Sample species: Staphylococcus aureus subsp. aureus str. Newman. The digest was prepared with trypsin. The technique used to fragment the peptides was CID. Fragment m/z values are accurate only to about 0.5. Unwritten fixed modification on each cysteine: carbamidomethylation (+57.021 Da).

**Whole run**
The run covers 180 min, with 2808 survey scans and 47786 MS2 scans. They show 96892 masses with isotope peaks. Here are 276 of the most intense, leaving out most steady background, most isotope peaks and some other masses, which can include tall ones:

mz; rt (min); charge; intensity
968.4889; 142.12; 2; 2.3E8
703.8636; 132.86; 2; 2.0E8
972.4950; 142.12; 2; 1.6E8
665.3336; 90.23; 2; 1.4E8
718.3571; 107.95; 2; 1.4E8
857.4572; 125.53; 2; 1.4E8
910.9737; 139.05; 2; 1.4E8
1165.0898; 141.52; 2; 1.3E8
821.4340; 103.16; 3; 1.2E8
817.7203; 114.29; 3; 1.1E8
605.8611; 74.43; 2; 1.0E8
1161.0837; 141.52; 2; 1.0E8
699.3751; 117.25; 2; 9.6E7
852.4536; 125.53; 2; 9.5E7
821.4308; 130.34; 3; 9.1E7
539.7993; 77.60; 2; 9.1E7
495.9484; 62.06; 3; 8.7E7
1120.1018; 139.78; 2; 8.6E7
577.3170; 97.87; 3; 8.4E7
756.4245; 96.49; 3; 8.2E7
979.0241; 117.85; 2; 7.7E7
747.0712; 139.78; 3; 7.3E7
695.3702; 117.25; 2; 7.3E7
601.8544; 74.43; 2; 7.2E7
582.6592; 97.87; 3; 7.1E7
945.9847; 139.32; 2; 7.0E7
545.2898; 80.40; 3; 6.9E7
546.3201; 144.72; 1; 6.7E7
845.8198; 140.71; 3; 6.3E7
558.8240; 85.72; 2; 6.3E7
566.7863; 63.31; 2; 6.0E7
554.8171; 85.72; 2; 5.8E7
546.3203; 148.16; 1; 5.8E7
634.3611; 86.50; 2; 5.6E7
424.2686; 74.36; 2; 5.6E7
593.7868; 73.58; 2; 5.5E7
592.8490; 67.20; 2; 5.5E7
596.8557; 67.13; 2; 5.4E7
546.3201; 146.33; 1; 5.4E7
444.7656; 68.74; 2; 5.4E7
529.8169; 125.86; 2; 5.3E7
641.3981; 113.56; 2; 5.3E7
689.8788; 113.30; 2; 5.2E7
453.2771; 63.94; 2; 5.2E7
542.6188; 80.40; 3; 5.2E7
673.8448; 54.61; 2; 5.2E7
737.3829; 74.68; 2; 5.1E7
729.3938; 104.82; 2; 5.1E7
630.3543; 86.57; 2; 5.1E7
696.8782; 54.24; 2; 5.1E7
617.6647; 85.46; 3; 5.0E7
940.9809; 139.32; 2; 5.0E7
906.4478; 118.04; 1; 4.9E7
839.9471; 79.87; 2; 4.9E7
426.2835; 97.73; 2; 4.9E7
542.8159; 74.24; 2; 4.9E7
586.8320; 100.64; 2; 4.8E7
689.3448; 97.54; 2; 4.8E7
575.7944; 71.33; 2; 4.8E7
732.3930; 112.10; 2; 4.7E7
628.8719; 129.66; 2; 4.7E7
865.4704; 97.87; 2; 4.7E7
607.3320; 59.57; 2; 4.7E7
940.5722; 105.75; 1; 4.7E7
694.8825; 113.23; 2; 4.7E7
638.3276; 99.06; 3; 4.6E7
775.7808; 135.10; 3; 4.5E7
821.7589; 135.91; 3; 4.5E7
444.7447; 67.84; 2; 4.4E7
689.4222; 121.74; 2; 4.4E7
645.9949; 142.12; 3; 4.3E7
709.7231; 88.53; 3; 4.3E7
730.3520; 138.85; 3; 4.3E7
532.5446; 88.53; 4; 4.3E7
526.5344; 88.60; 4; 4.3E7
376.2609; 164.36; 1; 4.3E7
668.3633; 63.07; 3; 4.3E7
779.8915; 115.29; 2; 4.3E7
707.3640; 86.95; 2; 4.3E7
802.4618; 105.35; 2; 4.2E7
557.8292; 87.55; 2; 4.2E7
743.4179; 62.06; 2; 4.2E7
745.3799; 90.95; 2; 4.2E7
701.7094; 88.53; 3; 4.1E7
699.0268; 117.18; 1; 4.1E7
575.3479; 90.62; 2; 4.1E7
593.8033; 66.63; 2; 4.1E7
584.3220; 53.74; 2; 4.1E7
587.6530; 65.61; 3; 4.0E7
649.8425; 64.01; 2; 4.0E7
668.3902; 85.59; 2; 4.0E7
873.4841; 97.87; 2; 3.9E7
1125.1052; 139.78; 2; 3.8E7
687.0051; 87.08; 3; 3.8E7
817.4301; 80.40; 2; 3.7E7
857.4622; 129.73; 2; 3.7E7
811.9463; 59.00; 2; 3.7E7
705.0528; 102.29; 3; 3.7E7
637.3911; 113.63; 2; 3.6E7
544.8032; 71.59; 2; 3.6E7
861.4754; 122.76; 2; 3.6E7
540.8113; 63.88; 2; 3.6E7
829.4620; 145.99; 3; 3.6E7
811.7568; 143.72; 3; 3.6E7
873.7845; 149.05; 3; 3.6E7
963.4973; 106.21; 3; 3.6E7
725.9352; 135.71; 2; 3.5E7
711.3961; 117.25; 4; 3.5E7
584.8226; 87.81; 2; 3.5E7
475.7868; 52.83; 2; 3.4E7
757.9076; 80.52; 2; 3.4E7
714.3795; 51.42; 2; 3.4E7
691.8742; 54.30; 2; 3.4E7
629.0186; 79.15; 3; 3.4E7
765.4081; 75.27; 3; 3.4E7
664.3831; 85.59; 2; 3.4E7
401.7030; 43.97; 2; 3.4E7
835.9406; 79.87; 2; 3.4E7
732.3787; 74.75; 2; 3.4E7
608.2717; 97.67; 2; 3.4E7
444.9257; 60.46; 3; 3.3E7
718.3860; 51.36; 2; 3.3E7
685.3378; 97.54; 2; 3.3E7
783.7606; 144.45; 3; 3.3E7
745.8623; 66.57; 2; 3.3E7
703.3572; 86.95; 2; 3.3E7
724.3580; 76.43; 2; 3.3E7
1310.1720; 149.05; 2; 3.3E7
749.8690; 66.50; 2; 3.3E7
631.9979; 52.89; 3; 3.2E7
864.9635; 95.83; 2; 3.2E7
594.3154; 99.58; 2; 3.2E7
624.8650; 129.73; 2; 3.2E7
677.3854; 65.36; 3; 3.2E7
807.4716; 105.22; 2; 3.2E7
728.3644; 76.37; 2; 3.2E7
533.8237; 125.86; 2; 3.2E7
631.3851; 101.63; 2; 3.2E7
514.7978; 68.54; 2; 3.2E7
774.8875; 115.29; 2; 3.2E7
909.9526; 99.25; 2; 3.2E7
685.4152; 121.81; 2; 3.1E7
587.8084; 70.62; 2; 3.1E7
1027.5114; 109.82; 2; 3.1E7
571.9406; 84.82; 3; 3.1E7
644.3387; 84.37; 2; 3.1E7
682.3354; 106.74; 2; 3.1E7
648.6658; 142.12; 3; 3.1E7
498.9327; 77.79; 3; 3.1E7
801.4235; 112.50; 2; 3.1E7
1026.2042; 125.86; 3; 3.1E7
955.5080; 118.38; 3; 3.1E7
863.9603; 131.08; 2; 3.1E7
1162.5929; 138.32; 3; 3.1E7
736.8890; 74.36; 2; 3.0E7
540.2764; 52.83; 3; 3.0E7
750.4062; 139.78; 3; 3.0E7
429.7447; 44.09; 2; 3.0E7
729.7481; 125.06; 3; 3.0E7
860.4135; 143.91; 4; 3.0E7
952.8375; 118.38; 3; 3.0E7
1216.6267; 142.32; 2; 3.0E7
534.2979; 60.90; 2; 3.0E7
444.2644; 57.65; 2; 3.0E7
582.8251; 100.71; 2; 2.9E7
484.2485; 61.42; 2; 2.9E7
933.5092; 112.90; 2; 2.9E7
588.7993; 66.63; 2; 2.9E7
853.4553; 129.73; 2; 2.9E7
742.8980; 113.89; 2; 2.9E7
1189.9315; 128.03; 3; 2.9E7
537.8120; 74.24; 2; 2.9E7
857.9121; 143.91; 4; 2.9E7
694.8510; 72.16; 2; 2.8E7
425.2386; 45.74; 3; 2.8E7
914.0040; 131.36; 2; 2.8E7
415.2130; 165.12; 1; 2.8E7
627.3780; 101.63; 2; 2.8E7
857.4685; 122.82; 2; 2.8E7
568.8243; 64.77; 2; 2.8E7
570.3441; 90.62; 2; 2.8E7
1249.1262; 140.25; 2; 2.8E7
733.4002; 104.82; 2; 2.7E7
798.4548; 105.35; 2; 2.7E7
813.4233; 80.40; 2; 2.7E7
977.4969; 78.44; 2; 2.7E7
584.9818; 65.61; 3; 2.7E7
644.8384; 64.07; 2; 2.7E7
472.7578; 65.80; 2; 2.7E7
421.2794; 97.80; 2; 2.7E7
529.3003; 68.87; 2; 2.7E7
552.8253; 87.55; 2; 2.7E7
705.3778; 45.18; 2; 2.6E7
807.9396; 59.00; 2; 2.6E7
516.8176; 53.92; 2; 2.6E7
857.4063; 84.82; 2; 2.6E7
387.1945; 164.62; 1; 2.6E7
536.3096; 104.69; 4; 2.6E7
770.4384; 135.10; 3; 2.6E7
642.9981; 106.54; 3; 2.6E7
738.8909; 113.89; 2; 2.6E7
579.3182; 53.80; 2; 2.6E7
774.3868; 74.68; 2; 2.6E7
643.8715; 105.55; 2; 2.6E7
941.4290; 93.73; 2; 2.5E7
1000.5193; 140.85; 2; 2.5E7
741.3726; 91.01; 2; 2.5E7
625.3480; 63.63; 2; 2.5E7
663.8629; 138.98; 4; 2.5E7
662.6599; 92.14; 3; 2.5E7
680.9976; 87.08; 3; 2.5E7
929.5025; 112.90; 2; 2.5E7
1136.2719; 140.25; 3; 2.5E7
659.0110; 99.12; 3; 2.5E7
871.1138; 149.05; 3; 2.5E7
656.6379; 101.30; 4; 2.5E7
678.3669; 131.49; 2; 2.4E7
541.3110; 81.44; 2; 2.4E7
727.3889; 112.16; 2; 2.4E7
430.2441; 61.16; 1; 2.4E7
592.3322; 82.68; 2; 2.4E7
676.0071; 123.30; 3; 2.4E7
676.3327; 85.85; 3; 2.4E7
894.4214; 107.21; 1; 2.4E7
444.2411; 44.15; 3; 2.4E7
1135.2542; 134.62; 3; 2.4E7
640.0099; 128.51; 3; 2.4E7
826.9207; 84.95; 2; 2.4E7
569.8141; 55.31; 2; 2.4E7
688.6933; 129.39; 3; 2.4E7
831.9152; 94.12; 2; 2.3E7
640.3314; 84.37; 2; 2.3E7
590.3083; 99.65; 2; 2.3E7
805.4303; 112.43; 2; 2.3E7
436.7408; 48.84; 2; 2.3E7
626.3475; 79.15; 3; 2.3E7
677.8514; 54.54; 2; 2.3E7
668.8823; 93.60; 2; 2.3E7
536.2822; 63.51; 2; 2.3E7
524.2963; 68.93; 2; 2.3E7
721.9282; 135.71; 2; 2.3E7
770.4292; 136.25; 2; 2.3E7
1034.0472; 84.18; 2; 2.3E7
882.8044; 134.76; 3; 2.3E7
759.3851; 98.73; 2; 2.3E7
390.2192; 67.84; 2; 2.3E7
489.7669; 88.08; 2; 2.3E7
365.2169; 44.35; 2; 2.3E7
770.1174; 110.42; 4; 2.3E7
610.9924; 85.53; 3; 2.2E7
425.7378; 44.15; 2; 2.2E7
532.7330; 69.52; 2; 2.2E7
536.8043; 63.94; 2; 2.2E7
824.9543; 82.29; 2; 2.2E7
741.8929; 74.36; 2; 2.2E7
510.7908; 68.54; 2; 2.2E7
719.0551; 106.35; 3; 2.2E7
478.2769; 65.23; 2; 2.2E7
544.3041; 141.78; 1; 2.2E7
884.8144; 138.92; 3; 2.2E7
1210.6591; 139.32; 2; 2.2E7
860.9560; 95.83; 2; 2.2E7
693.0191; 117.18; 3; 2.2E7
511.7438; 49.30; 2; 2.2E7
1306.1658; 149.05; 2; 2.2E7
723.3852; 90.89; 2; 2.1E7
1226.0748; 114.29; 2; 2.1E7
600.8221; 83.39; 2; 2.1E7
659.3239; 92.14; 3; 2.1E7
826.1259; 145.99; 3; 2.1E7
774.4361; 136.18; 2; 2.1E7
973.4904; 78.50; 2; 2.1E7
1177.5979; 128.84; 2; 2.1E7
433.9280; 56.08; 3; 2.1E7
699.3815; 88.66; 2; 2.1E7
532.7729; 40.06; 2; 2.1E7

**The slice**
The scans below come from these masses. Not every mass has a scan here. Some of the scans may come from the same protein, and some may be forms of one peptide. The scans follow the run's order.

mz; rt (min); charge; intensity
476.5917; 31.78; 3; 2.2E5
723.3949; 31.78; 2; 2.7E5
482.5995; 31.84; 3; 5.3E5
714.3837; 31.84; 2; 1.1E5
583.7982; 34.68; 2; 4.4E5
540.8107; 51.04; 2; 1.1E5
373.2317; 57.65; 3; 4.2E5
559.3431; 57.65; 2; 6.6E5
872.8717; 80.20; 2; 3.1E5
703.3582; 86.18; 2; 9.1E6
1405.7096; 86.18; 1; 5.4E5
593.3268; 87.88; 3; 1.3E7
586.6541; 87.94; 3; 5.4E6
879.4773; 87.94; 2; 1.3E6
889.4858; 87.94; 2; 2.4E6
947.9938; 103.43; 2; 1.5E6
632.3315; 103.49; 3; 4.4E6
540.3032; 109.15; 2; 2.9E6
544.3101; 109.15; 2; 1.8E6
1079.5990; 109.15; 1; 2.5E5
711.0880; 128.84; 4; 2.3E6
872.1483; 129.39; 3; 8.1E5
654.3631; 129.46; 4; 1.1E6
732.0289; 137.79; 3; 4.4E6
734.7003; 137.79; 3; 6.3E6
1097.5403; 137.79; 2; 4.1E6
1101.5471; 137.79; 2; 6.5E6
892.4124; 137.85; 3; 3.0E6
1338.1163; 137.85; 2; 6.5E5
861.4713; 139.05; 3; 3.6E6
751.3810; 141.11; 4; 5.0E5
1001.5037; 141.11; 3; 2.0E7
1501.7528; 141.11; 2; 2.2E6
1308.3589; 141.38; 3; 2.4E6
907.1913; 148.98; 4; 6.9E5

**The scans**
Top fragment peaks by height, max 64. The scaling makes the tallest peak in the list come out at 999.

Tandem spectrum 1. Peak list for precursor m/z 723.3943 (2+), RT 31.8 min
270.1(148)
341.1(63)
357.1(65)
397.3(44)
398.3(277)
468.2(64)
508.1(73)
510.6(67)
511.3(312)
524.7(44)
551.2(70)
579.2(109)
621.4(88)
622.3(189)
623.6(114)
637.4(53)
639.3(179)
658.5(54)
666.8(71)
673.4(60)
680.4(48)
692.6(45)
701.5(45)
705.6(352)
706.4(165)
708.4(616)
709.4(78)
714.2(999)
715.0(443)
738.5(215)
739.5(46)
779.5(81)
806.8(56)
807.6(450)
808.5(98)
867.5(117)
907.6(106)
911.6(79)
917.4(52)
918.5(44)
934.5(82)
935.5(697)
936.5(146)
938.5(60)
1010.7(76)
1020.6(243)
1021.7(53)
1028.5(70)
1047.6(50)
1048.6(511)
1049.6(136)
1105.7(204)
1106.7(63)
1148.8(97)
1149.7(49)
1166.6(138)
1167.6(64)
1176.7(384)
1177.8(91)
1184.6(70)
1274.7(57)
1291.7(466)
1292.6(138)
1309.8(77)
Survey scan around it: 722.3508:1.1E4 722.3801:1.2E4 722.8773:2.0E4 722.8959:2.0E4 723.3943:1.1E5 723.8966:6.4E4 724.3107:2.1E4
Ions assigned: y2 at 270.1, y3 at 341.1, y4 at 398.3, y5 at 511.3, y6 at 639.3, y7 at 738.5, y8 at 867.5, y9 at 938.5, y11 at 1166.6, y12^2 at 666.8, b5 at 579.2, b6 at 708.4, b7 at 807.6, b8 at 935.5, b9 at 1048.6, b10 at 1105.7, b11 at 1176.7, b12 at 1291.7, y6-H2O at 621.4, y6-NH3 at 622.3, b8-H2O at 917.4, b12-NH3 at 1274.7, a6 at 680.4, a9 at 1020.6, precursor-H2O^2 at 714.2, b6+i at 709.4, y7+i at 739.5, b7+i at 808.5, b8+i at 936.5, b9+i at 1049.6, b10+i at 1106.7, y11+i at 1167.6, b11+i at 1177.8, b12+i at 1292.6
Possible sequences: {"IR[Label:13C(6)15N(4)]NNAEVQLGADK[Label:13C(6)15N(2)]": "very strong"}

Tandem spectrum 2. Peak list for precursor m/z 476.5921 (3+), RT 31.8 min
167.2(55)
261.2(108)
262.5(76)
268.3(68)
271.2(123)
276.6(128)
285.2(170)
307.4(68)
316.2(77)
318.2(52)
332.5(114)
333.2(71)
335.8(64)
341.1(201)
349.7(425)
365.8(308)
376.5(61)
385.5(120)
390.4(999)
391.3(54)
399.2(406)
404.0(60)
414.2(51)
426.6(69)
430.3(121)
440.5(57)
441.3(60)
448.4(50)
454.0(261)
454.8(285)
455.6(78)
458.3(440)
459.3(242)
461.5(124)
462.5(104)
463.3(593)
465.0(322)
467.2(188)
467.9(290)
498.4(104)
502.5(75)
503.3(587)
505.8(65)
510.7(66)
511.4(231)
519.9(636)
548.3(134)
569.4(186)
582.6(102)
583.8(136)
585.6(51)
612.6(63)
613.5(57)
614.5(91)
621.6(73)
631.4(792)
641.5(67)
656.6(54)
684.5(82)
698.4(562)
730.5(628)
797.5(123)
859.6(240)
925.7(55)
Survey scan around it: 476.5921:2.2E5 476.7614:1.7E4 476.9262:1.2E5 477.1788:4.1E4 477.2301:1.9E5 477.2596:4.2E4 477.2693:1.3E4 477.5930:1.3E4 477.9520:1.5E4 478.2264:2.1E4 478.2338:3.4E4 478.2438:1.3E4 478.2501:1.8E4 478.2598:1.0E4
Ions assigned: y3^2 at 167.2, y4 at 390.4, y5 at 503.3, y6 at 631.4, y7 at 730.5, y7^2 at 365.8, y8 at 859.6, y8^2 at 430.3, b4 at 498.4, b5 at 569.4, b5^2 at 285.2, b6 at 698.4, b6^2 at 349.7, b7 at 797.5, b7^2 at 399.2, b8 at 925.7, b8^2 at 463.3, b9^2 at 519.9, b10^2 at 548.3, b11^2 at 583.8, b12^2 at 641.5, y6-H2O^2 at 307.4, y4+i at 391.3
Possible sequences: {"IRNNAEVQLGADK": "very strong"}

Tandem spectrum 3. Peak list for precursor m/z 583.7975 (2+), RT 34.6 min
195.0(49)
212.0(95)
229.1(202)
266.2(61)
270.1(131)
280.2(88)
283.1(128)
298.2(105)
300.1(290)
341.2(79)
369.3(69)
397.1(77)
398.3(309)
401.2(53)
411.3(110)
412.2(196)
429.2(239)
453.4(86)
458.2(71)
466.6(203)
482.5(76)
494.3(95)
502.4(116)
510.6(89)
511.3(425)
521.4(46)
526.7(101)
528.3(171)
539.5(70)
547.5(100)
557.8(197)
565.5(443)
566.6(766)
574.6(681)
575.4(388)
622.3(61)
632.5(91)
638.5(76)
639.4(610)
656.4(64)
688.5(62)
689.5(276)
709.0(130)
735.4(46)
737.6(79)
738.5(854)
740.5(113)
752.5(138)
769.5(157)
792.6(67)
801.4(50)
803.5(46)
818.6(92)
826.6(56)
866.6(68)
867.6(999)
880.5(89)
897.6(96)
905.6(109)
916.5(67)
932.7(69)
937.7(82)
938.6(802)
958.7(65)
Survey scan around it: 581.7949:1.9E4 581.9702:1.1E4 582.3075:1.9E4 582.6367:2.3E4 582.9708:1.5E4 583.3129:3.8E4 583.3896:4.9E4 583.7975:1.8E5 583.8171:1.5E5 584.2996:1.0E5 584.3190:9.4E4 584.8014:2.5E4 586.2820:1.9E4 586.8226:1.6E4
Against scan 1, this peptide measures about 279.19 Da lighter. Shared peaks include that scan's y2, y3, y4, y5, y6, y7, y8 and y9. Shifted by that mass: scan 1's b5 to 300.1 (b3 here), b6 to 429.2 (b4 here), b7 to 528.3 (b5 here), b8 to 656.4 (b6 here), b9 to 769.5 (b7 here).
Ions assigned: y2 at 270.1, y3 at 341.2, y4 at 398.3, y5 at 511.3, y6 at 639.4, y7 at 738.5, y8 at 867.6, y9 at 938.6, b2 at 229.1, b3 at 300.1, b4 at 429.2, b5 at 528.3, b6 at 656.4, b7 at 769.5, b8 at 826.6, b9 at 897.6, y5-NH3 at 494.3, y6-NH3 at 622.3, b2-NH3 at 212.0, b3-NH3 at 283.1, b4-H2O at 411.3, b4-NH3 at 412.2, b7-NH3 at 752.5, b9-NH3 at 880.5, a4 at 401.2, precursor-H2O^2 at 574.6
Possible sequences: {"NNAEVQLGADK[Label:13C(6)15N(2)]": "very strong"}

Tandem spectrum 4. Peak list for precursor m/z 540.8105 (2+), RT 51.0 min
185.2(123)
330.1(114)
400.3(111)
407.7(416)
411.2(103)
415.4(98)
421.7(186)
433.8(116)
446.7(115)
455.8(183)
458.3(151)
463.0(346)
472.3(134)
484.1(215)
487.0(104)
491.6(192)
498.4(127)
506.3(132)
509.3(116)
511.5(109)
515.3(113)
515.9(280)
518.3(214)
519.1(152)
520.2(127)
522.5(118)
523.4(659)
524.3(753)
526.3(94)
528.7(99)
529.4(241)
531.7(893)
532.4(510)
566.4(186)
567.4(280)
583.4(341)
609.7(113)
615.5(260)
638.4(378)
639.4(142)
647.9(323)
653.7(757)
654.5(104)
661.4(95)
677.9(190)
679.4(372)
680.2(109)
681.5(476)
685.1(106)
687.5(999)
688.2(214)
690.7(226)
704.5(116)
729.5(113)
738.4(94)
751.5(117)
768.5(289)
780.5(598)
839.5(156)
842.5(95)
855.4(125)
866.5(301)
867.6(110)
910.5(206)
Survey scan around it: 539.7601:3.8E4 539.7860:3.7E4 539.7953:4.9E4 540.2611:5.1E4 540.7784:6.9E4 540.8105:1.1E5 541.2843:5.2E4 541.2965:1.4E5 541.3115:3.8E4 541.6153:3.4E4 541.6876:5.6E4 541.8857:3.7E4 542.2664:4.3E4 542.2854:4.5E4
Ions assigned: y5 at 509.3, y6 at 566.4, y7 at 681.5, y8 at 768.5, y9 at 839.5, y10 at 910.5, y10^2 at 455.8, b5 at 400.3, b6 at 515.3, b10 at 855.4, y8-NH3 at 751.5, precursor-H2O^2 at 531.7
Possible sequences: {"GIAASDGVAIAK[Label:13C(6)15N(2)]": "very strong"}

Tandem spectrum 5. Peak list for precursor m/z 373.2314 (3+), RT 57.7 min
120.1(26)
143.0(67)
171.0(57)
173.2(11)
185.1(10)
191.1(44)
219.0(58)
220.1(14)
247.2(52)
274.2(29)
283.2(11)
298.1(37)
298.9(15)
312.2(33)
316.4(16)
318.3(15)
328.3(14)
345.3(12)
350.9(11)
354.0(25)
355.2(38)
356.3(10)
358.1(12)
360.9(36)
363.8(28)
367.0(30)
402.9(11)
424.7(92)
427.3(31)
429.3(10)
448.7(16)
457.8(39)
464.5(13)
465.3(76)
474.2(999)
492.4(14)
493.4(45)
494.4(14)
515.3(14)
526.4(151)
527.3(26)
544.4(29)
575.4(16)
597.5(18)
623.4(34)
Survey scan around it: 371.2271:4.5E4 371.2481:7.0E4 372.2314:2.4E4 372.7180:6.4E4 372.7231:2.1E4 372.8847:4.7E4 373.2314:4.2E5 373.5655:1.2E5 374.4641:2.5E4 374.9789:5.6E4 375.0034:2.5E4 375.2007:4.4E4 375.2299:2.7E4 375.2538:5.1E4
Ions assigned: y7^2 at 424.7, y8^2 at 474.2, b2 at 171.0, a2 at 143.0
Possible sequences: {"GLVDK[Label:13C(6)15N(2)]DTLIK[Label:13C(6)15N(2)]": "very strong"}

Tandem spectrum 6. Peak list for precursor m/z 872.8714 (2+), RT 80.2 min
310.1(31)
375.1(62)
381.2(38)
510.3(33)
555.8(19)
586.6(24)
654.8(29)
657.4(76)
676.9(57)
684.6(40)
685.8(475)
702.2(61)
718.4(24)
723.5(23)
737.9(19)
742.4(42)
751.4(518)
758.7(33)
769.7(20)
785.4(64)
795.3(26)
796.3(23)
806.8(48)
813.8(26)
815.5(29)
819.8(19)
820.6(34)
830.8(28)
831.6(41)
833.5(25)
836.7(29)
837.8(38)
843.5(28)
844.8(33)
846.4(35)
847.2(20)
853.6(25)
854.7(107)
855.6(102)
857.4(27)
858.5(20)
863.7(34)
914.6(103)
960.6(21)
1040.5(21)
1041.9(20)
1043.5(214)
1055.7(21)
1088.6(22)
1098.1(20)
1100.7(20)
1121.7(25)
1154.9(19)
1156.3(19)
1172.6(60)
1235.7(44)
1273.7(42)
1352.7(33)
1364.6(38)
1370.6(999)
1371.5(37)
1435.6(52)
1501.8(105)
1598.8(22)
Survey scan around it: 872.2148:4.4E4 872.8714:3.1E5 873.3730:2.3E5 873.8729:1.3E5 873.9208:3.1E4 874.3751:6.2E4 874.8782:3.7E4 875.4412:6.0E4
Ions assigned: y2 at 310.1, y3 at 381.2, y4 at 510.3, y5 at 657.4, y6 at 785.4, y7 at 914.6, y8 at 1043.5, y9 at 1172.6, y10 at 1273.7, y11 at 1370.6, y11^2 at 685.8, y12 at 1501.8, y12^2 at 751.4, y13^2 at 815.5, b3 at 375.1, b6 at 702.2, b11 at 1364.6, b12 at 1435.6, b13 at 1598.8, y11-H2O at 1352.7, y11+i at 1371.5
Possible sequences: {"DQMPTEEEQFEAYK": "very strong"}

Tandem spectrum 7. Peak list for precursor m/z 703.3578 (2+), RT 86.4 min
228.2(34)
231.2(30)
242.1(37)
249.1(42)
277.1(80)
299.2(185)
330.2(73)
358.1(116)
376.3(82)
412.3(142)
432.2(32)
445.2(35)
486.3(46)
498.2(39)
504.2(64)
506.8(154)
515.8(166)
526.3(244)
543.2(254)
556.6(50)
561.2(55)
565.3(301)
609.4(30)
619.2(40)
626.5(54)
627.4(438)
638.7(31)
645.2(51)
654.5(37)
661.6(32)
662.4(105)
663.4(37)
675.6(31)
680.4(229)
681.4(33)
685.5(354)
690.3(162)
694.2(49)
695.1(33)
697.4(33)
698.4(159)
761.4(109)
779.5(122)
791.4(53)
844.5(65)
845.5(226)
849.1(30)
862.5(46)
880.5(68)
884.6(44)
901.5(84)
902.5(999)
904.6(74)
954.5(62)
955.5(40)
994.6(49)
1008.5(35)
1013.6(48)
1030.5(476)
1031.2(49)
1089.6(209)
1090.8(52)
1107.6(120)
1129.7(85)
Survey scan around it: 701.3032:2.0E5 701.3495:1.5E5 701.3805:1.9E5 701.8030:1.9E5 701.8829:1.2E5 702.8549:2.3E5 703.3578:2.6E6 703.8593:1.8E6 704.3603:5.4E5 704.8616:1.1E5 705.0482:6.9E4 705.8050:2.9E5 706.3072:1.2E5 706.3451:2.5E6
Ions assigned: y2 at 242.1, y3 at 299.2, y4 at 412.3, y5 at 526.3, y6 at 627.4, y7 at 698.4, y8 at 845.5, y9 at 902.5, y10 at 1030.5, y10^2 at 515.8, y11 at 1129.7, y11^2 at 565.3, b2 at 277.1, b3 at 376.3, b4 at 504.2, b5 at 561.2, b7 at 779.5, b8 at 880.5, b9 at 994.6, b10 at 1107.6, y6-H2O at 609.4, y10-NH3 at 1013.6, y10-H2O^2 at 506.8, b3-H2O at 358.1, b4-H2O at 486.3, b5-H2O at 543.2, b6-H2O at 690.3, b7-H2O at 761.4, b8-H2O at 862.5, b10-H2O at 1089.6, a2 at 249.1, y7-H2O or a6 at 680.4, b10-H2O+i at 1090.8
Possible sequences: {"EFVQGFATNIGGR[Label:13C(6)15N(4)]": "very strong"}

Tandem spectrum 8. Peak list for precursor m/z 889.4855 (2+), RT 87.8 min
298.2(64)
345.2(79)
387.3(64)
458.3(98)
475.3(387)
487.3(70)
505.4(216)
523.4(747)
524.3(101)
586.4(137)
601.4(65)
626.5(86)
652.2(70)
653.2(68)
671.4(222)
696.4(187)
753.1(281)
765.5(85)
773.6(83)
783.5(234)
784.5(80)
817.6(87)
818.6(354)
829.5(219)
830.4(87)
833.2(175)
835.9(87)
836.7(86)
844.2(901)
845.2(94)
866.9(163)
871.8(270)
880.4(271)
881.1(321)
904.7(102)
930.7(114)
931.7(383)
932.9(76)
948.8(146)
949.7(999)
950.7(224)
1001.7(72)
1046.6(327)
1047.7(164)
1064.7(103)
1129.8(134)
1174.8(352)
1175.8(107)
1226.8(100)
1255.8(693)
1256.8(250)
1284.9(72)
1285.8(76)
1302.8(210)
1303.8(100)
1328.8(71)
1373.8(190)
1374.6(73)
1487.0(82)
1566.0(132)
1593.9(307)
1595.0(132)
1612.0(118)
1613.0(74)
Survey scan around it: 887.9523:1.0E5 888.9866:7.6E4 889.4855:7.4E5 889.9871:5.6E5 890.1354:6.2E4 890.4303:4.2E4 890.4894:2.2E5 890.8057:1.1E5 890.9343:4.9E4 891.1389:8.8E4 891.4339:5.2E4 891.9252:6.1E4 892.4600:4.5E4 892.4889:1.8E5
Ions assigned: y2 at 298.2, y4 at 523.4, y7 at 949.7, y7^2 at 475.3, y8 at 1064.7, y12^2 at 753.1, y13^2 at 833.2, b3 at 387.3, b4 at 458.3, b5 at 586.4, b7 at 829.5, b10 at 1255.8, b13 at 1593.9, y4-H2O at 505.4, y5-H2O at 671.4, y6-H2O at 818.6, y10-H2O at 1302.8, y11-H2O at 1373.8, y12-H2O at 1487.0, b6-H2O at 696.4, precursor-H2O^2 at 880.4, y4+i at 524.3, b7+i at 830.4, y7+i at 950.7, b10+i at 1256.8, y11-H2O+i at 1374.6, b13+i at 1595.0
Possible sequences: {"LCLAQQDIFR[Label:13C(6)15N(4)]PQLR[Label:13C(6)15N(4)]": "very strong"}

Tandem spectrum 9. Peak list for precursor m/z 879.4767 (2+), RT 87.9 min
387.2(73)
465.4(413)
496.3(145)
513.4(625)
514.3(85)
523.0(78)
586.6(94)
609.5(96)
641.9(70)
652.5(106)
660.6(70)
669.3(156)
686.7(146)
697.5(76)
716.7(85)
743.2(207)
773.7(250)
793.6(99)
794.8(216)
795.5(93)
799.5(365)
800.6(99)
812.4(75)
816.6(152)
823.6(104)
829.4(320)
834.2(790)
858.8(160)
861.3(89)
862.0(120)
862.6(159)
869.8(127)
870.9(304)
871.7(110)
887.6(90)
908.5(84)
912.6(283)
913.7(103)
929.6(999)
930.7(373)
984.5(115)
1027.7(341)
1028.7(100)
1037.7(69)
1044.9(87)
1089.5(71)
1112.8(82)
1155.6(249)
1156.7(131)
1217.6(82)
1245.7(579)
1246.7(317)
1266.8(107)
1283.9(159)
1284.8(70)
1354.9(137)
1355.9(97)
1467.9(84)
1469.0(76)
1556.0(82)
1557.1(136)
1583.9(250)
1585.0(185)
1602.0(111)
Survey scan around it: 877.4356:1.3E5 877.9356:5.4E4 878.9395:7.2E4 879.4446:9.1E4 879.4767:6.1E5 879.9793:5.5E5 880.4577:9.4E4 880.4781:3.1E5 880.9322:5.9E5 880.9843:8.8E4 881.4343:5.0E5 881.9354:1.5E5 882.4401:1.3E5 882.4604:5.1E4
Compared with scan 8, the neutral mass is about 20.02 Da lighter. Recurring here: that scan's b3 and b7. Shifted by that mass, divided by the ion's charge: scan 8's y7 to 929.6, y7^2 to 465.4, y12^2 to 743.2.
Ions assigned: y4 at 513.4, y6 at 816.6, y7 at 929.6, y7^2 at 465.4, y8^2 at 523.0, y11^2 at 686.7, y12^2 at 743.2, b3 at 387.2, b7 at 829.4, b9 at 1089.5, b10 at 1245.7, b13 at 1583.9, y4-NH3 at 496.3, y5-NH3 at 652.5, y6-NH3 at 799.5, y7-NH3 at 912.6, y8-NH3 at 1027.7, y10-H2O^2 at 641.9, b6-NH3 at 697.5, b7-NH3 at 812.4, precursor-H2O^2 at 870.9, y4+i at 514.3, y6-NH3+i at 800.6, y7-NH3+i at 913.7, y7+i at 930.7, y8-NH3+i at 1028.7, b10+i at 1246.7, b13+i at 1585.0
Possible sequences: {"LCLAQQDIFRPQLR": "very strong"}

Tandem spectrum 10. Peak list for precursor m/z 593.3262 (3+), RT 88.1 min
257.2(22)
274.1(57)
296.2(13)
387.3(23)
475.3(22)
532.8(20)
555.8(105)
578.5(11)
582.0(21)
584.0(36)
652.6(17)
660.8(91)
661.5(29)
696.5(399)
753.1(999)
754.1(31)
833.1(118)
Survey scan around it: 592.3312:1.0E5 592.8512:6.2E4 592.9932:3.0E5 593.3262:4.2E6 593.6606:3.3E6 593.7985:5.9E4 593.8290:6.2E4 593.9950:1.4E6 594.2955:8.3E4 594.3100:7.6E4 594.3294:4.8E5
The same neutral mass as scan 8, at another charge and at about the same time. The peaks in common include scan 8's b3, y7^2, y12^2 and y13^2.
Ions assigned: y7^2 at 475.3, y8^2 at 532.8, y10^2 at 660.8, y11^2 at 696.5, y12^2 at 753.1, y13^2 at 833.1, y13^3 at 555.8, b2 at 274.1, b3 at 387.3
Possible sequences: {"LCLAQQDIFR[Label:13C(6)15N(4)]PQLR[Label:13C(6)15N(4)]": "strong"}

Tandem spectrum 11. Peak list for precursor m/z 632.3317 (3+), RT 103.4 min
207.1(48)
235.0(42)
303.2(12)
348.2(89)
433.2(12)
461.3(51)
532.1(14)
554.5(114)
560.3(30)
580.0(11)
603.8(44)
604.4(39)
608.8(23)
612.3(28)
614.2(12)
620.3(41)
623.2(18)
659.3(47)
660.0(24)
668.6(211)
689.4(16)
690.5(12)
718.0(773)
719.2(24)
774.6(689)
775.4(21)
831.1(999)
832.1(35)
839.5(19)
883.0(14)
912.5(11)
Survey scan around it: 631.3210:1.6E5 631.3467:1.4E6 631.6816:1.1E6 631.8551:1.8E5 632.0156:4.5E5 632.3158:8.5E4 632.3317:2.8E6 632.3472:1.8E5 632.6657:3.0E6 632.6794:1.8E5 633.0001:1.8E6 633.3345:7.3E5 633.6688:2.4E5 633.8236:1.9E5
Ions assigned: y10^2 at 603.8, y11^2 at 668.6, y12^2 at 718.0, y13^2 at 774.6, y14^2 at 831.1, y14^3 at 554.5, y15^3 at 608.8, b2 at 235.0, b3 at 348.2, b4 at 461.3, b5 at 560.3, b6 at 689.4, y11-H2O^2 at 659.3, a2 at 207.1
Possible sequences: {"AYLLVEPDLTFDKNEK": "strong"}

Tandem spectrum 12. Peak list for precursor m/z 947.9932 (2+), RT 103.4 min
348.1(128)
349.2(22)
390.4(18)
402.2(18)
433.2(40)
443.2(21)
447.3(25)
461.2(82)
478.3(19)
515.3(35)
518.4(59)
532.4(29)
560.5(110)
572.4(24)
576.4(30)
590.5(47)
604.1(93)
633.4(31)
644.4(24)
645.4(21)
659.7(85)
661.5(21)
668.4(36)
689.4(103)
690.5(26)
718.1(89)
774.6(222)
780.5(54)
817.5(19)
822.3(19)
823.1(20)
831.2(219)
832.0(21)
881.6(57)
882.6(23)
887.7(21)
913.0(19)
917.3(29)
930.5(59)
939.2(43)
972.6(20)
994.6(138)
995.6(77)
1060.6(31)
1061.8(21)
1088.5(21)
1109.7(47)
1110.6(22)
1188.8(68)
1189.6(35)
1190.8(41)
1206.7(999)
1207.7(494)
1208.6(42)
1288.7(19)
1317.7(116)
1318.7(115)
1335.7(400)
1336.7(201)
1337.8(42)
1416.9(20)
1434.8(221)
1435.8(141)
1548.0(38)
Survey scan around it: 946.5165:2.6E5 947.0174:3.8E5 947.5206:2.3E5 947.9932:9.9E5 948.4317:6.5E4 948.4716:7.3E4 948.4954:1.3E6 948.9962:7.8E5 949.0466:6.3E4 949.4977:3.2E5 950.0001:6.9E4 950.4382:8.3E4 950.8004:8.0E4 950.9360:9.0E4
The same neutral mass as scan 11, at another charge and at about the same time. Recurring here: scan 11's b4, b5, b6, y10^2, y11^2, y12^2, y13^2 and y14^2.
Ions assigned: y3 at 390.4, y4 at 518.4, y5 at 633.4, y6 at 780.5, y7 at 881.6, y8 at 994.6, y9 at 1109.7, y10 at 1206.7, y10^2 at 604.1, y11 at 1335.7, y11^2 at 668.4, y12 at 1434.8, y12^2 at 718.1, y13 at 1548.0, y13^2 at 774.6, y14^2 at 831.2, b3 at 348.1, b4 at 461.2, b5 at 560.5, b6 at 689.4, y10-H2O at 1188.8, y11-H2O at 1317.7, y11-H2O^2 at 659.7, b4-H2O at 443.2, a4 at 433.2, a5 at 532.4, a6 at 661.5, precursor-H2O^2 at 939.2, b6+i at 690.5, y7+i at 882.6, y8+i at 995.6, y9+i at 1110.6, y10+i at 1207.7, y11-H2O+i at 1318.7, y11+i at 1336.7, y12+i at 1435.8
Possible sequences: {"AYLLVEPDLTFDKNEK": "very strong"}

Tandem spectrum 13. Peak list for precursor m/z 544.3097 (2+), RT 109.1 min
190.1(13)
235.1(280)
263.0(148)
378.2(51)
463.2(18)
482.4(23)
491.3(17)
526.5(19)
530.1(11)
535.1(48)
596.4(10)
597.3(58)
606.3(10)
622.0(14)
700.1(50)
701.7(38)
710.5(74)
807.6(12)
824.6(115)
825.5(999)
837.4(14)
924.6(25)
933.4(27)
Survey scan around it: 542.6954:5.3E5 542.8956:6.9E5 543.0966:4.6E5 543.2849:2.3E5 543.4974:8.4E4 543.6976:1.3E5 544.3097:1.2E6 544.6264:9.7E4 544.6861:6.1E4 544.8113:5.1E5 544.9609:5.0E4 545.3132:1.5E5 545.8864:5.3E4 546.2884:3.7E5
Ions assigned: y4 at 482.4, y5 at 597.3, y6 at 710.5, y7 at 825.5, y8 at 924.6, b2 at 263.0, b3 at 378.2, b4 at 491.3, b5 at 606.3, b8 at 933.4, y7-H2O at 807.6, a2 at 235.1
Possible sequences: {"YVDLDTLLK[Label:13C(6)15N(2)]": "very strong"}

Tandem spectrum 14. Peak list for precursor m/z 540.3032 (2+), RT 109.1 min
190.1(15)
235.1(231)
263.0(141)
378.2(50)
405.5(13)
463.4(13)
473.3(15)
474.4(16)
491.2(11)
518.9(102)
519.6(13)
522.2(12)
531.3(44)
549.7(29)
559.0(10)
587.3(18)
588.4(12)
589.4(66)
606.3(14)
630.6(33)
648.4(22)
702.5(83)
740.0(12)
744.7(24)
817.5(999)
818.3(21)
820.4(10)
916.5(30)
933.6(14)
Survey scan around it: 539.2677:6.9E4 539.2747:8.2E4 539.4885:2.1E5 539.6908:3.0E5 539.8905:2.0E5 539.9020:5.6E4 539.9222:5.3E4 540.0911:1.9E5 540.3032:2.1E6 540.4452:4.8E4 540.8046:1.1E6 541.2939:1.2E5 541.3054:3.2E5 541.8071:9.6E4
Against scan 13, this peptide measures about 8.01 Da lighter. Shared peaks include that scan's b2, b3, b4, b5 and b8. Moved by the same mass: that scan's y5 to 589.4, y6 to 702.5, y7 to 817.5, y8 to 916.5.
Ions assigned: y5 at 589.4, y6 at 702.5, y7 at 817.5, y8 at 916.5, b2 at 263.0, b3 at 378.2, b4 at 491.2, b5 at 606.3, b7 at 820.4, b8 at 933.6, b4-H2O at 473.3, a2 at 235.1, precursor-H2O^2 at 531.3, y7+i at 818.3
Possible sequences: {"YVDLDTLLK": "very strong"}

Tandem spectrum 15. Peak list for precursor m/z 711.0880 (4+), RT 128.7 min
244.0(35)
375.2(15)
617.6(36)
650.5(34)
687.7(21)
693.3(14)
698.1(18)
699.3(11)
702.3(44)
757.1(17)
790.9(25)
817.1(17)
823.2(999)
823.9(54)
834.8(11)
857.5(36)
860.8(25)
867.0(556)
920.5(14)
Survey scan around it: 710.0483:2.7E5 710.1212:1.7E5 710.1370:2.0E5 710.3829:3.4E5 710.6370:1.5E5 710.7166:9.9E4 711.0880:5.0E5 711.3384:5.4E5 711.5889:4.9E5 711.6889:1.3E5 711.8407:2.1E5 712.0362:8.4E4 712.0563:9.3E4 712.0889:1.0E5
Ions assigned: y21^3 at 823.2, y22^3 at 867.0, b2 at 244.0, b3 at 375.2, b6 at 702.3
Possible sequences: {"DQMPTEEEQFEAYK[Label:13C(6)15N(2)]EVLEAMGGK[Label:13C(6)15N(2)]R[Label:13C(6)15N(4)]": "weak"}

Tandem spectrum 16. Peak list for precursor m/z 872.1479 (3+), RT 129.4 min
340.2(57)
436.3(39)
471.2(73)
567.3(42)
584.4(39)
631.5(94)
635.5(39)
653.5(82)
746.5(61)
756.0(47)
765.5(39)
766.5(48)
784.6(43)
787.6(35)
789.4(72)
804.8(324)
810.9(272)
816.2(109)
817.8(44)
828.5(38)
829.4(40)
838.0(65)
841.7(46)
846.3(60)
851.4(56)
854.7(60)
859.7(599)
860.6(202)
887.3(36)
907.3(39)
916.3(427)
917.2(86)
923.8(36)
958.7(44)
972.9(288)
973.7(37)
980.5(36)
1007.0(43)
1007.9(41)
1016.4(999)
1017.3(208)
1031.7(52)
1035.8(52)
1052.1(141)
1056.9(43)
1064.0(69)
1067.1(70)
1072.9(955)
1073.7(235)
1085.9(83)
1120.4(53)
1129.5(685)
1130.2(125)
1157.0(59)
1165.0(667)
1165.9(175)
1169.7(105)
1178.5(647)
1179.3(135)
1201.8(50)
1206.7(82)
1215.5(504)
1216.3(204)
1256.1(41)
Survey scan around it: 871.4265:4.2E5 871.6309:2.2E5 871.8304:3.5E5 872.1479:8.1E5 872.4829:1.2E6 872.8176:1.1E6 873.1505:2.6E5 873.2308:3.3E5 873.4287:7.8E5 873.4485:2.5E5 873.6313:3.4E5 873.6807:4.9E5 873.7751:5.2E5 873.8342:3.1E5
Ions assigned: y6 at 631.5, y7 at 746.5, y8 at 859.7, y9 at 958.7, y11 at 1201.8, y14^2 at 765.5, y15^2 at 816.2, y17^2 at 916.3, y18^2 at 972.9, y19^2 at 1016.4, y20^2 at 1072.9, y21^2 at 1129.5, y22^2 at 1165.0, y23^2 at 1215.5, y23^3 at 810.9, b6 at 584.4, b8 at 784.6, b11 at 1085.9, b23^2 at 1178.5, b4-H2O at 340.2, b7-H2O at 653.5, b8-H2O at 766.5, y23-H2O^2 or y23-NH3^2 at 1206.7, y8+i at 860.6
Possible sequences: {"NATALISLLSTNVDKDVIDAGKDLK": "very strong"}

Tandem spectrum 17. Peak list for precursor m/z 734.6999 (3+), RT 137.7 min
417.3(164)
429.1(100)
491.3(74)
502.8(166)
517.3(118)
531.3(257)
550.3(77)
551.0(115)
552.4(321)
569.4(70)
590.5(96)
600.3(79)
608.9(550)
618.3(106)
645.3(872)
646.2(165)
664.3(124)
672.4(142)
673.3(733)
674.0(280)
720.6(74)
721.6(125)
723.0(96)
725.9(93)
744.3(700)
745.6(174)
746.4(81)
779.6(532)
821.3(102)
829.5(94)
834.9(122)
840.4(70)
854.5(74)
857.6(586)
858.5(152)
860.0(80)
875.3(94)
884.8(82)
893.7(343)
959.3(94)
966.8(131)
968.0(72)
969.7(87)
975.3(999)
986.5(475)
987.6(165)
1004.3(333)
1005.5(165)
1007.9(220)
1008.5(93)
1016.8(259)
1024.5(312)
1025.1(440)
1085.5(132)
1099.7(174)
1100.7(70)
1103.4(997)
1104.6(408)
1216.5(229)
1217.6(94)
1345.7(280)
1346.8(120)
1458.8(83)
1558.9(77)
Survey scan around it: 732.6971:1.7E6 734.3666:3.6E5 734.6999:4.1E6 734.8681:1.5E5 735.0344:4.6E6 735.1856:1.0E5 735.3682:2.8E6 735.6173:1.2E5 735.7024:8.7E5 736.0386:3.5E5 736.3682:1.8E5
Ions assigned: y3 at 417.3, y4 at 531.3, y5 at 645.3, y6 at 744.3, y7 at 857.6, y8 at 986.5, y9 at 1099.7, y9^2 at 550.3, y16^2 at 959.3, y17^2 at 1016.8, b5 at 517.3, b6 at 618.3, b8 at 875.3, b9 at 1004.3, b9^2 at 502.8, b10 at 1103.4, b10^2 at 552.4, b11 at 1216.5, b11^2 at 608.9, b12 at 1345.7, b12^2 at 673.3, b13 at 1458.8, b14^2 at 779.6, b16^2 at 893.7, b17^2 at 975.3, b18^2 at 1024.5, y7-NH3 at 840.4, b10-H2O at 1085.5, y11^2 or b12-H2O^2 at 664.3, y5+i at 646.2, y7+i at 858.5, y8+i at 987.6, b9+i at 1005.5, y9+i at 1100.7, b10+i at 1104.6, b11+i at 1217.6, b12+i at 1346.8
Possible sequences: {"AVDCATQEEVIELVNNYVK[Label:13C(6)15N(2)]": "very strong"}

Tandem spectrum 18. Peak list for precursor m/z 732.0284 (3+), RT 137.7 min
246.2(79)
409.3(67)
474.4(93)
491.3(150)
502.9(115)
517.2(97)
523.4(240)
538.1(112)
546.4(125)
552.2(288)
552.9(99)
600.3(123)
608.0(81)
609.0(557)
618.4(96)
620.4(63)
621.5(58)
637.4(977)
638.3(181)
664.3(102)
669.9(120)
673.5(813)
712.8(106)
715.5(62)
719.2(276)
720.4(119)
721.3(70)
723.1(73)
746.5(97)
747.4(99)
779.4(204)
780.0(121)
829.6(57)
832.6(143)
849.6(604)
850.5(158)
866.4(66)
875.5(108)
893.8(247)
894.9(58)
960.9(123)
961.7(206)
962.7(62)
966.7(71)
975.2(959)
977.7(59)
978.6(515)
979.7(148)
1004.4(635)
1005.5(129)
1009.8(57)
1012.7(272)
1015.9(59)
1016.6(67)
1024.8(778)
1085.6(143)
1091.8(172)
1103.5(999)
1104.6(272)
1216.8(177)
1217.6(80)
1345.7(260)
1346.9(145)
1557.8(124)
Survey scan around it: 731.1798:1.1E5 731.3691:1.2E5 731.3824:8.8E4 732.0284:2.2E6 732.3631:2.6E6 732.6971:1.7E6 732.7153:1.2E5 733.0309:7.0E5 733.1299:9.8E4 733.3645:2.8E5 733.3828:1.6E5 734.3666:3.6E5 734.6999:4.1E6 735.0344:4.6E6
Against scan 17, this peptide measures about 8.01 Da lighter. Recurring here: scan 17's b10^2, b11^2, b12, b12^2, b14^2, b16^2, b17^2 and b18^2. Shifted by that mass: scan 17's y3 to 409.3, y4 to 523.4, y5 to 637.4, y7 to 849.6, y8 to 978.6.
Ions assigned: y2 at 246.2, y3 at 409.3, y4 at 523.4, y5 at 637.4, y7 at 849.6, y8 at 978.6, y9 at 1091.8, y9^2 at 546.4, y17^2 at 1012.7, b5 at 517.2, b6 at 618.4, b7 at 746.5, b9 at 1004.4, b9^2 at 502.9, b10 at 1103.5, b10^2 at 552.2, b11^2 at 609.0, b12 at 1345.7, b12^2 at 673.5, b14 at 1557.8, b14^2 at 779.4, b16^2 at 893.8, b17^2 at 975.2, b18^2 at 1024.8, y5-NH3 at 620.4, y7-NH3 at 832.6, b6-H2O at 600.3, b12-H2O^2 at 664.3, y5+i at 638.3, y7+i at 850.5, y8+i at 979.7, b9+i at 1005.5, b10+i at 1104.6
Possible sequences: {"AVDCATQEEVIELVNNYVK": "very strong"}

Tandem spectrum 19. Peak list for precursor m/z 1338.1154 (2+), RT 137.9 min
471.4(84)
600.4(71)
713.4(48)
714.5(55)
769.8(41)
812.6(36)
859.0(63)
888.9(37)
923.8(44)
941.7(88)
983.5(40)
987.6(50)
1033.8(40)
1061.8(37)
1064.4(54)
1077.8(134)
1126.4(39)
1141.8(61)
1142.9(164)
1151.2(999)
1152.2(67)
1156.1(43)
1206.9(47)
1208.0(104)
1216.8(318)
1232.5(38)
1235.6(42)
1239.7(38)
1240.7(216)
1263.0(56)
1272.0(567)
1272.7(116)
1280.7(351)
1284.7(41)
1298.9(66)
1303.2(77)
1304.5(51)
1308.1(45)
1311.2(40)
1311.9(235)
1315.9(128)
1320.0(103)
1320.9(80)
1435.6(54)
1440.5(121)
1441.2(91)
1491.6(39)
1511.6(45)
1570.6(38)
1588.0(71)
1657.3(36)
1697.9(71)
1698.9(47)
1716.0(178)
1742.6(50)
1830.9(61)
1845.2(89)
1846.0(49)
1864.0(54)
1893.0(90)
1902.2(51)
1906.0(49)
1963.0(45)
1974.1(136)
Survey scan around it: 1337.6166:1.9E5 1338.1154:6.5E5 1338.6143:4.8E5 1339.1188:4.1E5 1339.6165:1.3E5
Against scan 6, this peptide measures about 930.49 Da heavier. Shared peaks include that scan's b12. Moved by the same mass: that scan's y2 to 1240.7 (y11 here), y3 to 1311.9 (y12 here), y4 to 1441.2 (y13 here), y5 to 1588.0 (y14 here), y6 to 1716.0 (y15 here).
Ions assigned: y5 at 471.4, y6 at 600.4, y7 at 713.4, y8 at 812.6, y9 at 941.7, y10 at 1077.8, y11 at 1240.7, y12 at 1311.9, y13 at 1441.2, y14 at 1588.0, y15 at 1716.0, y16 at 1845.2, y17 at 1974.1, y17^2 at 987.6, y20^2 at 1151.2, y21^2 at 1216.8, y22^2 at 1280.7, b10 at 1235.6, b12 at 1435.6, b15 at 1864.0, b16 at 1963.0, y15-H2O at 1697.9, y21-H2O^2 at 1208.0, y22-H2O^2 at 1272.0
Possible sequences: {"DQMPTEEEQFEAYK[Label:13C(6)15N(2)]EVLEAMGGK[Label:13C(6)15N(2)]": "very strong"}

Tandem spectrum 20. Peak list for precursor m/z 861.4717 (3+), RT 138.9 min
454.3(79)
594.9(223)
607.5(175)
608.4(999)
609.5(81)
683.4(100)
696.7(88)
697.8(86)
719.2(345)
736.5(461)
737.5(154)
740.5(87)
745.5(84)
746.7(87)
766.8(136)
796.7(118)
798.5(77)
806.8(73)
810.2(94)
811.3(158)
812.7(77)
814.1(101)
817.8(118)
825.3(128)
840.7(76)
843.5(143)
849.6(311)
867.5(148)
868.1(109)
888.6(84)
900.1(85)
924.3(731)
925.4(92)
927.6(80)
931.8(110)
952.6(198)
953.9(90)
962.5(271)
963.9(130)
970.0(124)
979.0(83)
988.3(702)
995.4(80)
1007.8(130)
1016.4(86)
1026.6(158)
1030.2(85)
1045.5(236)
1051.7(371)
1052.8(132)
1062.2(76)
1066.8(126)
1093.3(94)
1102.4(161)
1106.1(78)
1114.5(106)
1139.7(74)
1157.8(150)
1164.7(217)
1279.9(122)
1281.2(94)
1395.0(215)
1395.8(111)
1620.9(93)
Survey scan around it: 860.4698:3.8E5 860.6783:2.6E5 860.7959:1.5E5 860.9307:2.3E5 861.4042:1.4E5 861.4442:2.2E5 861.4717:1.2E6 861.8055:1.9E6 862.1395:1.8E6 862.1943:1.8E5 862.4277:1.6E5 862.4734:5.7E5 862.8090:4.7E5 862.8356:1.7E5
Ions assigned: y5 at 608.4, y6 at 736.5, y7 at 849.6, y13^2 at 766.8, b9 at 952.6, b10 at 1051.7, b12 at 1279.9, b13 at 1395.0, b14^2 at 746.7, b15 at 1620.9, b15^2 at 811.3, b16^2 at 867.5, b17^2 at 924.3, b18^2 at 988.3, b20^2 at 1093.3, y5+i at 609.5, y6+i at 737.5, b10+i at 1052.8, b13+i at 1395.8
Possible sequences: {"AAIFDAHLLVLDDPELIQPIQDK[Label:13C(6)15N(2)]": "very strong"}

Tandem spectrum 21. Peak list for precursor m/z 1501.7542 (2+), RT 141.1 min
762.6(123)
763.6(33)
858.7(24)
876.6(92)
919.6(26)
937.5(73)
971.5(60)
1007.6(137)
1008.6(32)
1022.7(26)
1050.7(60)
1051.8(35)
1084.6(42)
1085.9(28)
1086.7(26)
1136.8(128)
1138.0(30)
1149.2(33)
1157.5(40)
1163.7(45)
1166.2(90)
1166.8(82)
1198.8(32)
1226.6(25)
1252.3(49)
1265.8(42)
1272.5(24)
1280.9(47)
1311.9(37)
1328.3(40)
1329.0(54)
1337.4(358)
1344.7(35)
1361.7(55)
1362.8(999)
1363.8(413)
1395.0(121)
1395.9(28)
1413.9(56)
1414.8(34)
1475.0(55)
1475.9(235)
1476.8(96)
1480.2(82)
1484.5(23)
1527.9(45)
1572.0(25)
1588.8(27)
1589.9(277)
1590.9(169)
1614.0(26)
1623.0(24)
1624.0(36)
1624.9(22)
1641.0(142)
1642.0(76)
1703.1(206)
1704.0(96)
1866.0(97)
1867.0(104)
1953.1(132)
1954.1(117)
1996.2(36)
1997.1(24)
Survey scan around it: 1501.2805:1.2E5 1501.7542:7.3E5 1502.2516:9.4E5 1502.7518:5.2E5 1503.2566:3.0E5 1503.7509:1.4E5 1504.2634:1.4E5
Ions assigned: y6 at 762.6, y7 at 876.6, y8 at 1007.6, y9 at 1136.8, y10 at 1265.8, y11 at 1362.8, y12 at 1475.9, y13 at 1589.9, y14 at 1703.1, y15 at 1866.0, y16 at 1953.1, y19^2 at 1166.2, y21^2 at 1252.3, y22^2 at 1280.9, y23^2 at 1337.4, y24^2 at 1395.0, b9 at 937.5, b10 at 1050.7, b13 at 1413.9, b14 at 1527.9, b15 at 1641.0, b18 at 1996.2, y7-H2O at 858.7, y11-H2O at 1344.7, y13-H2O at 1572.0, b9-H2O at 919.6, b15-H2O at 1623.0, b15-NH3 at 1624.0, a10 at 1022.7, y6+i at 763.6, y8+i at 1008.6, b10+i at 1051.8, y11+i at 1363.8, b13+i at 1414.8, y12+i at 1476.8, y13+i at 1590.9, b15-NH3+i at 1624.9, b15+i at 1642.0, y14+i at 1704.0, y16+i at 1954.1, b18+i at 1997.1
Possible sequences: {"TLDIGGDK[Label:13C(6)15N(2)]ELSYLNLPEEMNPFLGYR[Label:13C(6)15N(4)]": "very strong"}

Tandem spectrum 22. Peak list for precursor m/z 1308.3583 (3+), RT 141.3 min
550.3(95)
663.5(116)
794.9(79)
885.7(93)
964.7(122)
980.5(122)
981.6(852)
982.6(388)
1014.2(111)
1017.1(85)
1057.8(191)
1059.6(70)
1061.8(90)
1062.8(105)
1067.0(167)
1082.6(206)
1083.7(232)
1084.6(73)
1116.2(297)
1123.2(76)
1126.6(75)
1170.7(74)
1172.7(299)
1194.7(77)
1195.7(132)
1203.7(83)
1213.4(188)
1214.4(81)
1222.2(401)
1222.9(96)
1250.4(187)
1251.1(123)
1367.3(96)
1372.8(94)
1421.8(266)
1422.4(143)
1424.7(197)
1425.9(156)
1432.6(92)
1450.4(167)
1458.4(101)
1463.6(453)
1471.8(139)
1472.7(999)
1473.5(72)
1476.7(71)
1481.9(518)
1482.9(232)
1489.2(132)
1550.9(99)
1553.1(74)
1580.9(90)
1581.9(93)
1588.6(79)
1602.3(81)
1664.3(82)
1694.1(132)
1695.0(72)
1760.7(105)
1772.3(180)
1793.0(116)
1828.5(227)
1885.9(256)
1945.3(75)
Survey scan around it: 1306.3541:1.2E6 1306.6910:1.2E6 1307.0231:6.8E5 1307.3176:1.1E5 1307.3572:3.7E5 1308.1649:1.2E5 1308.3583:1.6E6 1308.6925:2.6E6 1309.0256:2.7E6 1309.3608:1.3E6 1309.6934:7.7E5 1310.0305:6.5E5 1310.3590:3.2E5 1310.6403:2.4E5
Ions assigned: y9 at 981.6, y10 at 1082.6, y11 at 1195.7, y13 at 1424.7, y14 at 1481.9, y15 at 1580.9, y16 at 1694.1, y17 at 1793.0, y29^2 at 1553.1, y30^2 at 1602.3, b5 at 550.3, b6 at 663.5, b10 at 1061.8, b15^2 at 794.9, b18 at 1945.3, b24^2 at 1250.4, b28^2 at 1471.8, y9+i at 982.6, y13+i at 1425.9, y14+i at 1482.9, y15+i at 1581.9, y16+i at 1695.0
Possible sequences: {"VLSHILGVELPNPSMIDESVVIVGNDLTPSDTAQLNK[Label:13C(6)15N(2)]": "strong"}

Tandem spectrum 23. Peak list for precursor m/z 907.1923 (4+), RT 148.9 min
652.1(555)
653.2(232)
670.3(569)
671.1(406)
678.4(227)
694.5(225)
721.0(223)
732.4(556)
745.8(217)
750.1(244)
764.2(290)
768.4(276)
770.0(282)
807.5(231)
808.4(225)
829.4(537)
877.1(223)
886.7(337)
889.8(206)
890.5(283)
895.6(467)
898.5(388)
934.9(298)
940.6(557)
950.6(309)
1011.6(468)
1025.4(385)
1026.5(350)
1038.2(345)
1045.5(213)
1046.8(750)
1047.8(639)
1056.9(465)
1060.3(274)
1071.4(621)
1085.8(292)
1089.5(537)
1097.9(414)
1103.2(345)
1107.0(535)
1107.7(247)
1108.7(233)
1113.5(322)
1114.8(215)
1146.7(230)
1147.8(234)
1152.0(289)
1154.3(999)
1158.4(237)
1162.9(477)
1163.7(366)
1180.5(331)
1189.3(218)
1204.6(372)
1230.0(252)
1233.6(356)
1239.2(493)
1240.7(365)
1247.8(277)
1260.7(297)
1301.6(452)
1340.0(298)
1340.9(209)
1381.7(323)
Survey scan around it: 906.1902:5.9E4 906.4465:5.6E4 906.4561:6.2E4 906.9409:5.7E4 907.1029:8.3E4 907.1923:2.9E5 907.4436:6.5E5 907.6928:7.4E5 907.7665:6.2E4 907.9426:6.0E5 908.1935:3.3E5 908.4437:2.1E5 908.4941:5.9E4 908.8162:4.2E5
Ions assigned: y6 at 807.5, y8 at 1025.4, y9 at 1154.3, y10 at 1301.6, y17^2 at 1046.8, y21^2 at 1260.7, b6 at 678.4, b21^2 at 1107.0
Possible sequences: {"IK[Label:13C(6)15N(2)]NENANAATALTDVTTQFVTIFESMDNEYMK[Label:13C(6)15N(2)]": "moderate"}

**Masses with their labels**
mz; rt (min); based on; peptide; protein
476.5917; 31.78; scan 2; IRNNAEVQLGADK; ptsI
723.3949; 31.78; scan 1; IR[Label:13C(6)15N(4)]NNAEVQLGADK[Label:13C(6)15N(2)]; ptsI
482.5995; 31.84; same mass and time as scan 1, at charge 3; IR[Label:13C(6)15N(4)]NNAEVQLGADK[Label:13C(6)15N(2)]; ptsI
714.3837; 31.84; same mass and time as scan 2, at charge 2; IRNNAEVQLGADK; ptsI
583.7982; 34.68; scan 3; NNAEVQLGADK[Label:13C(6)15N(2)]; ptsI
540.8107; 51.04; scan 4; GIAASDGVAIAK[Label:13C(6)15N(2)]; ptsI
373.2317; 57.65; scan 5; GLVDK[Label:13C(6)15N(2)]DTLIK[Label:13C(6)15N(2)]; SAV2305
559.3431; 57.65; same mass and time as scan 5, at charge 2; GLVDK[Label:13C(6)15N(2)]DTLIK[Label:13C(6)15N(2)]; SAV2305
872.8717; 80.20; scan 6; DQMPTEEEQFEAYK; ptsI
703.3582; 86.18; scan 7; EFVQGFATNIGGR[Label:13C(6)15N(4)]; ptsI
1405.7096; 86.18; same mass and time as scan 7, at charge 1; EFVQGFATNIGGR[Label:13C(6)15N(4)]; ptsI
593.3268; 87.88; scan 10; LCLAQQDIFR[Label:13C(6)15N(4)]PQLR[Label:13C(6)15N(4)]; ptsI
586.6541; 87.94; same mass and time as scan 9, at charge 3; LCLAQQDIFRPQLR; ptsI
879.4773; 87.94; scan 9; LCLAQQDIFRPQLR; ptsI
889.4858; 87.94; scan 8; LCLAQQDIFR[Label:13C(6)15N(4)]PQLR[Label:13C(6)15N(4)]; ptsI
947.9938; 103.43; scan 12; AYLLVEPDLTFDKNEK; ptsI
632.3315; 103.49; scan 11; AYLLVEPDLTFDKNEK; ptsI
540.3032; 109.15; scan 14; YVDLDTLLK; SAV2305
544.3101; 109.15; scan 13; YVDLDTLLK[Label:13C(6)15N(2)]; SAV2305
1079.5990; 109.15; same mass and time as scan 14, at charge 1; YVDLDTLLK; SAV2305
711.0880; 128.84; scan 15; DQMPTEEEQFEAYK[Label:13C(6)15N(2)]EVLEAMGGK[Label:13C(6)15N(2)]R[Label:13C(6)15N(4)] (uncertain); ptsI, if the peptide is right
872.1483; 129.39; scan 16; NATALISLLSTNVDKDVIDAGKDLK; SAV2305
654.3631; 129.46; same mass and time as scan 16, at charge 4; NATALISLLSTNVDKDVIDAGKDLK; SAV2305
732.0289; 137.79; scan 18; AVDCATQEEVIELVNNYVK; ptsI
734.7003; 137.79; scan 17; AVDCATQEEVIELVNNYVK[Label:13C(6)15N(2)]; ptsI
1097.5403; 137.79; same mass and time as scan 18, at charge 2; AVDCATQEEVIELVNNYVK; ptsI
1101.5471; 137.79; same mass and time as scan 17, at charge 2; AVDCATQEEVIELVNNYVK[Label:13C(6)15N(2)]; ptsI
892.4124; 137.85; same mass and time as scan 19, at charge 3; DQMPTEEEQFEAYK[Label:13C(6)15N(2)]EVLEAMGGK[Label:13C(6)15N(2)]; ptsI
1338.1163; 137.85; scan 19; DQMPTEEEQFEAYK[Label:13C(6)15N(2)]EVLEAMGGK[Label:13C(6)15N(2)]; ptsI
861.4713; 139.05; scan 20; AAIFDAHLLVLDDPELIQPIQDK[Label:13C(6)15N(2)]; ptsI
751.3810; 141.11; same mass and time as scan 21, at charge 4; TLDIGGDK[Label:13C(6)15N(2)]ELSYLNLPEEMNPFLGYR[Label:13C(6)15N(4)]; ptsI
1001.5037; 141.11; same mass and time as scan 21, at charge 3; TLDIGGDK[Label:13C(6)15N(2)]ELSYLNLPEEMNPFLGYR[Label:13C(6)15N(4)]; ptsI
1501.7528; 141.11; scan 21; TLDIGGDK[Label:13C(6)15N(2)]ELSYLNLPEEMNPFLGYR[Label:13C(6)15N(4)]; ptsI
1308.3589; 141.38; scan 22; VLSHILGVELPNPSMIDESVVIVGNDLTPSDTAQLNK[Label:13C(6)15N(2)]; ptsI
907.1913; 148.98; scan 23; IK[Label:13C(6)15N(2)]NENANAATALTDVTTQFVTIFESMDNEYMK[Label:13C(6)15N(2)] (uncertain); ptsI, if the peptide is right

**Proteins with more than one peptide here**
- Scans 1, 2, 3, 4, 6, 7, 8, 9, 10, 11, 12, 17, 18, 19, 20, 21 and 22: 12 peptides of Phosphoenolpyruvate-protein phosphotransferase (ptsI, P51183). These scans cover residues 7-34, 59-94, 139-188, 307-329, 335-360, 364-377 and 554-572 of its 572 residues. Scans 15 and 23 may belong here too.
- Scans 5, 13, 14 and 16: 3 peptides of Putative 2-hydroxyacid dehydrogenase SAV2305 (SAV2305, Q99RW8). These scans cover residues 31-40, 44-68 and 190-198 of its 317 residues.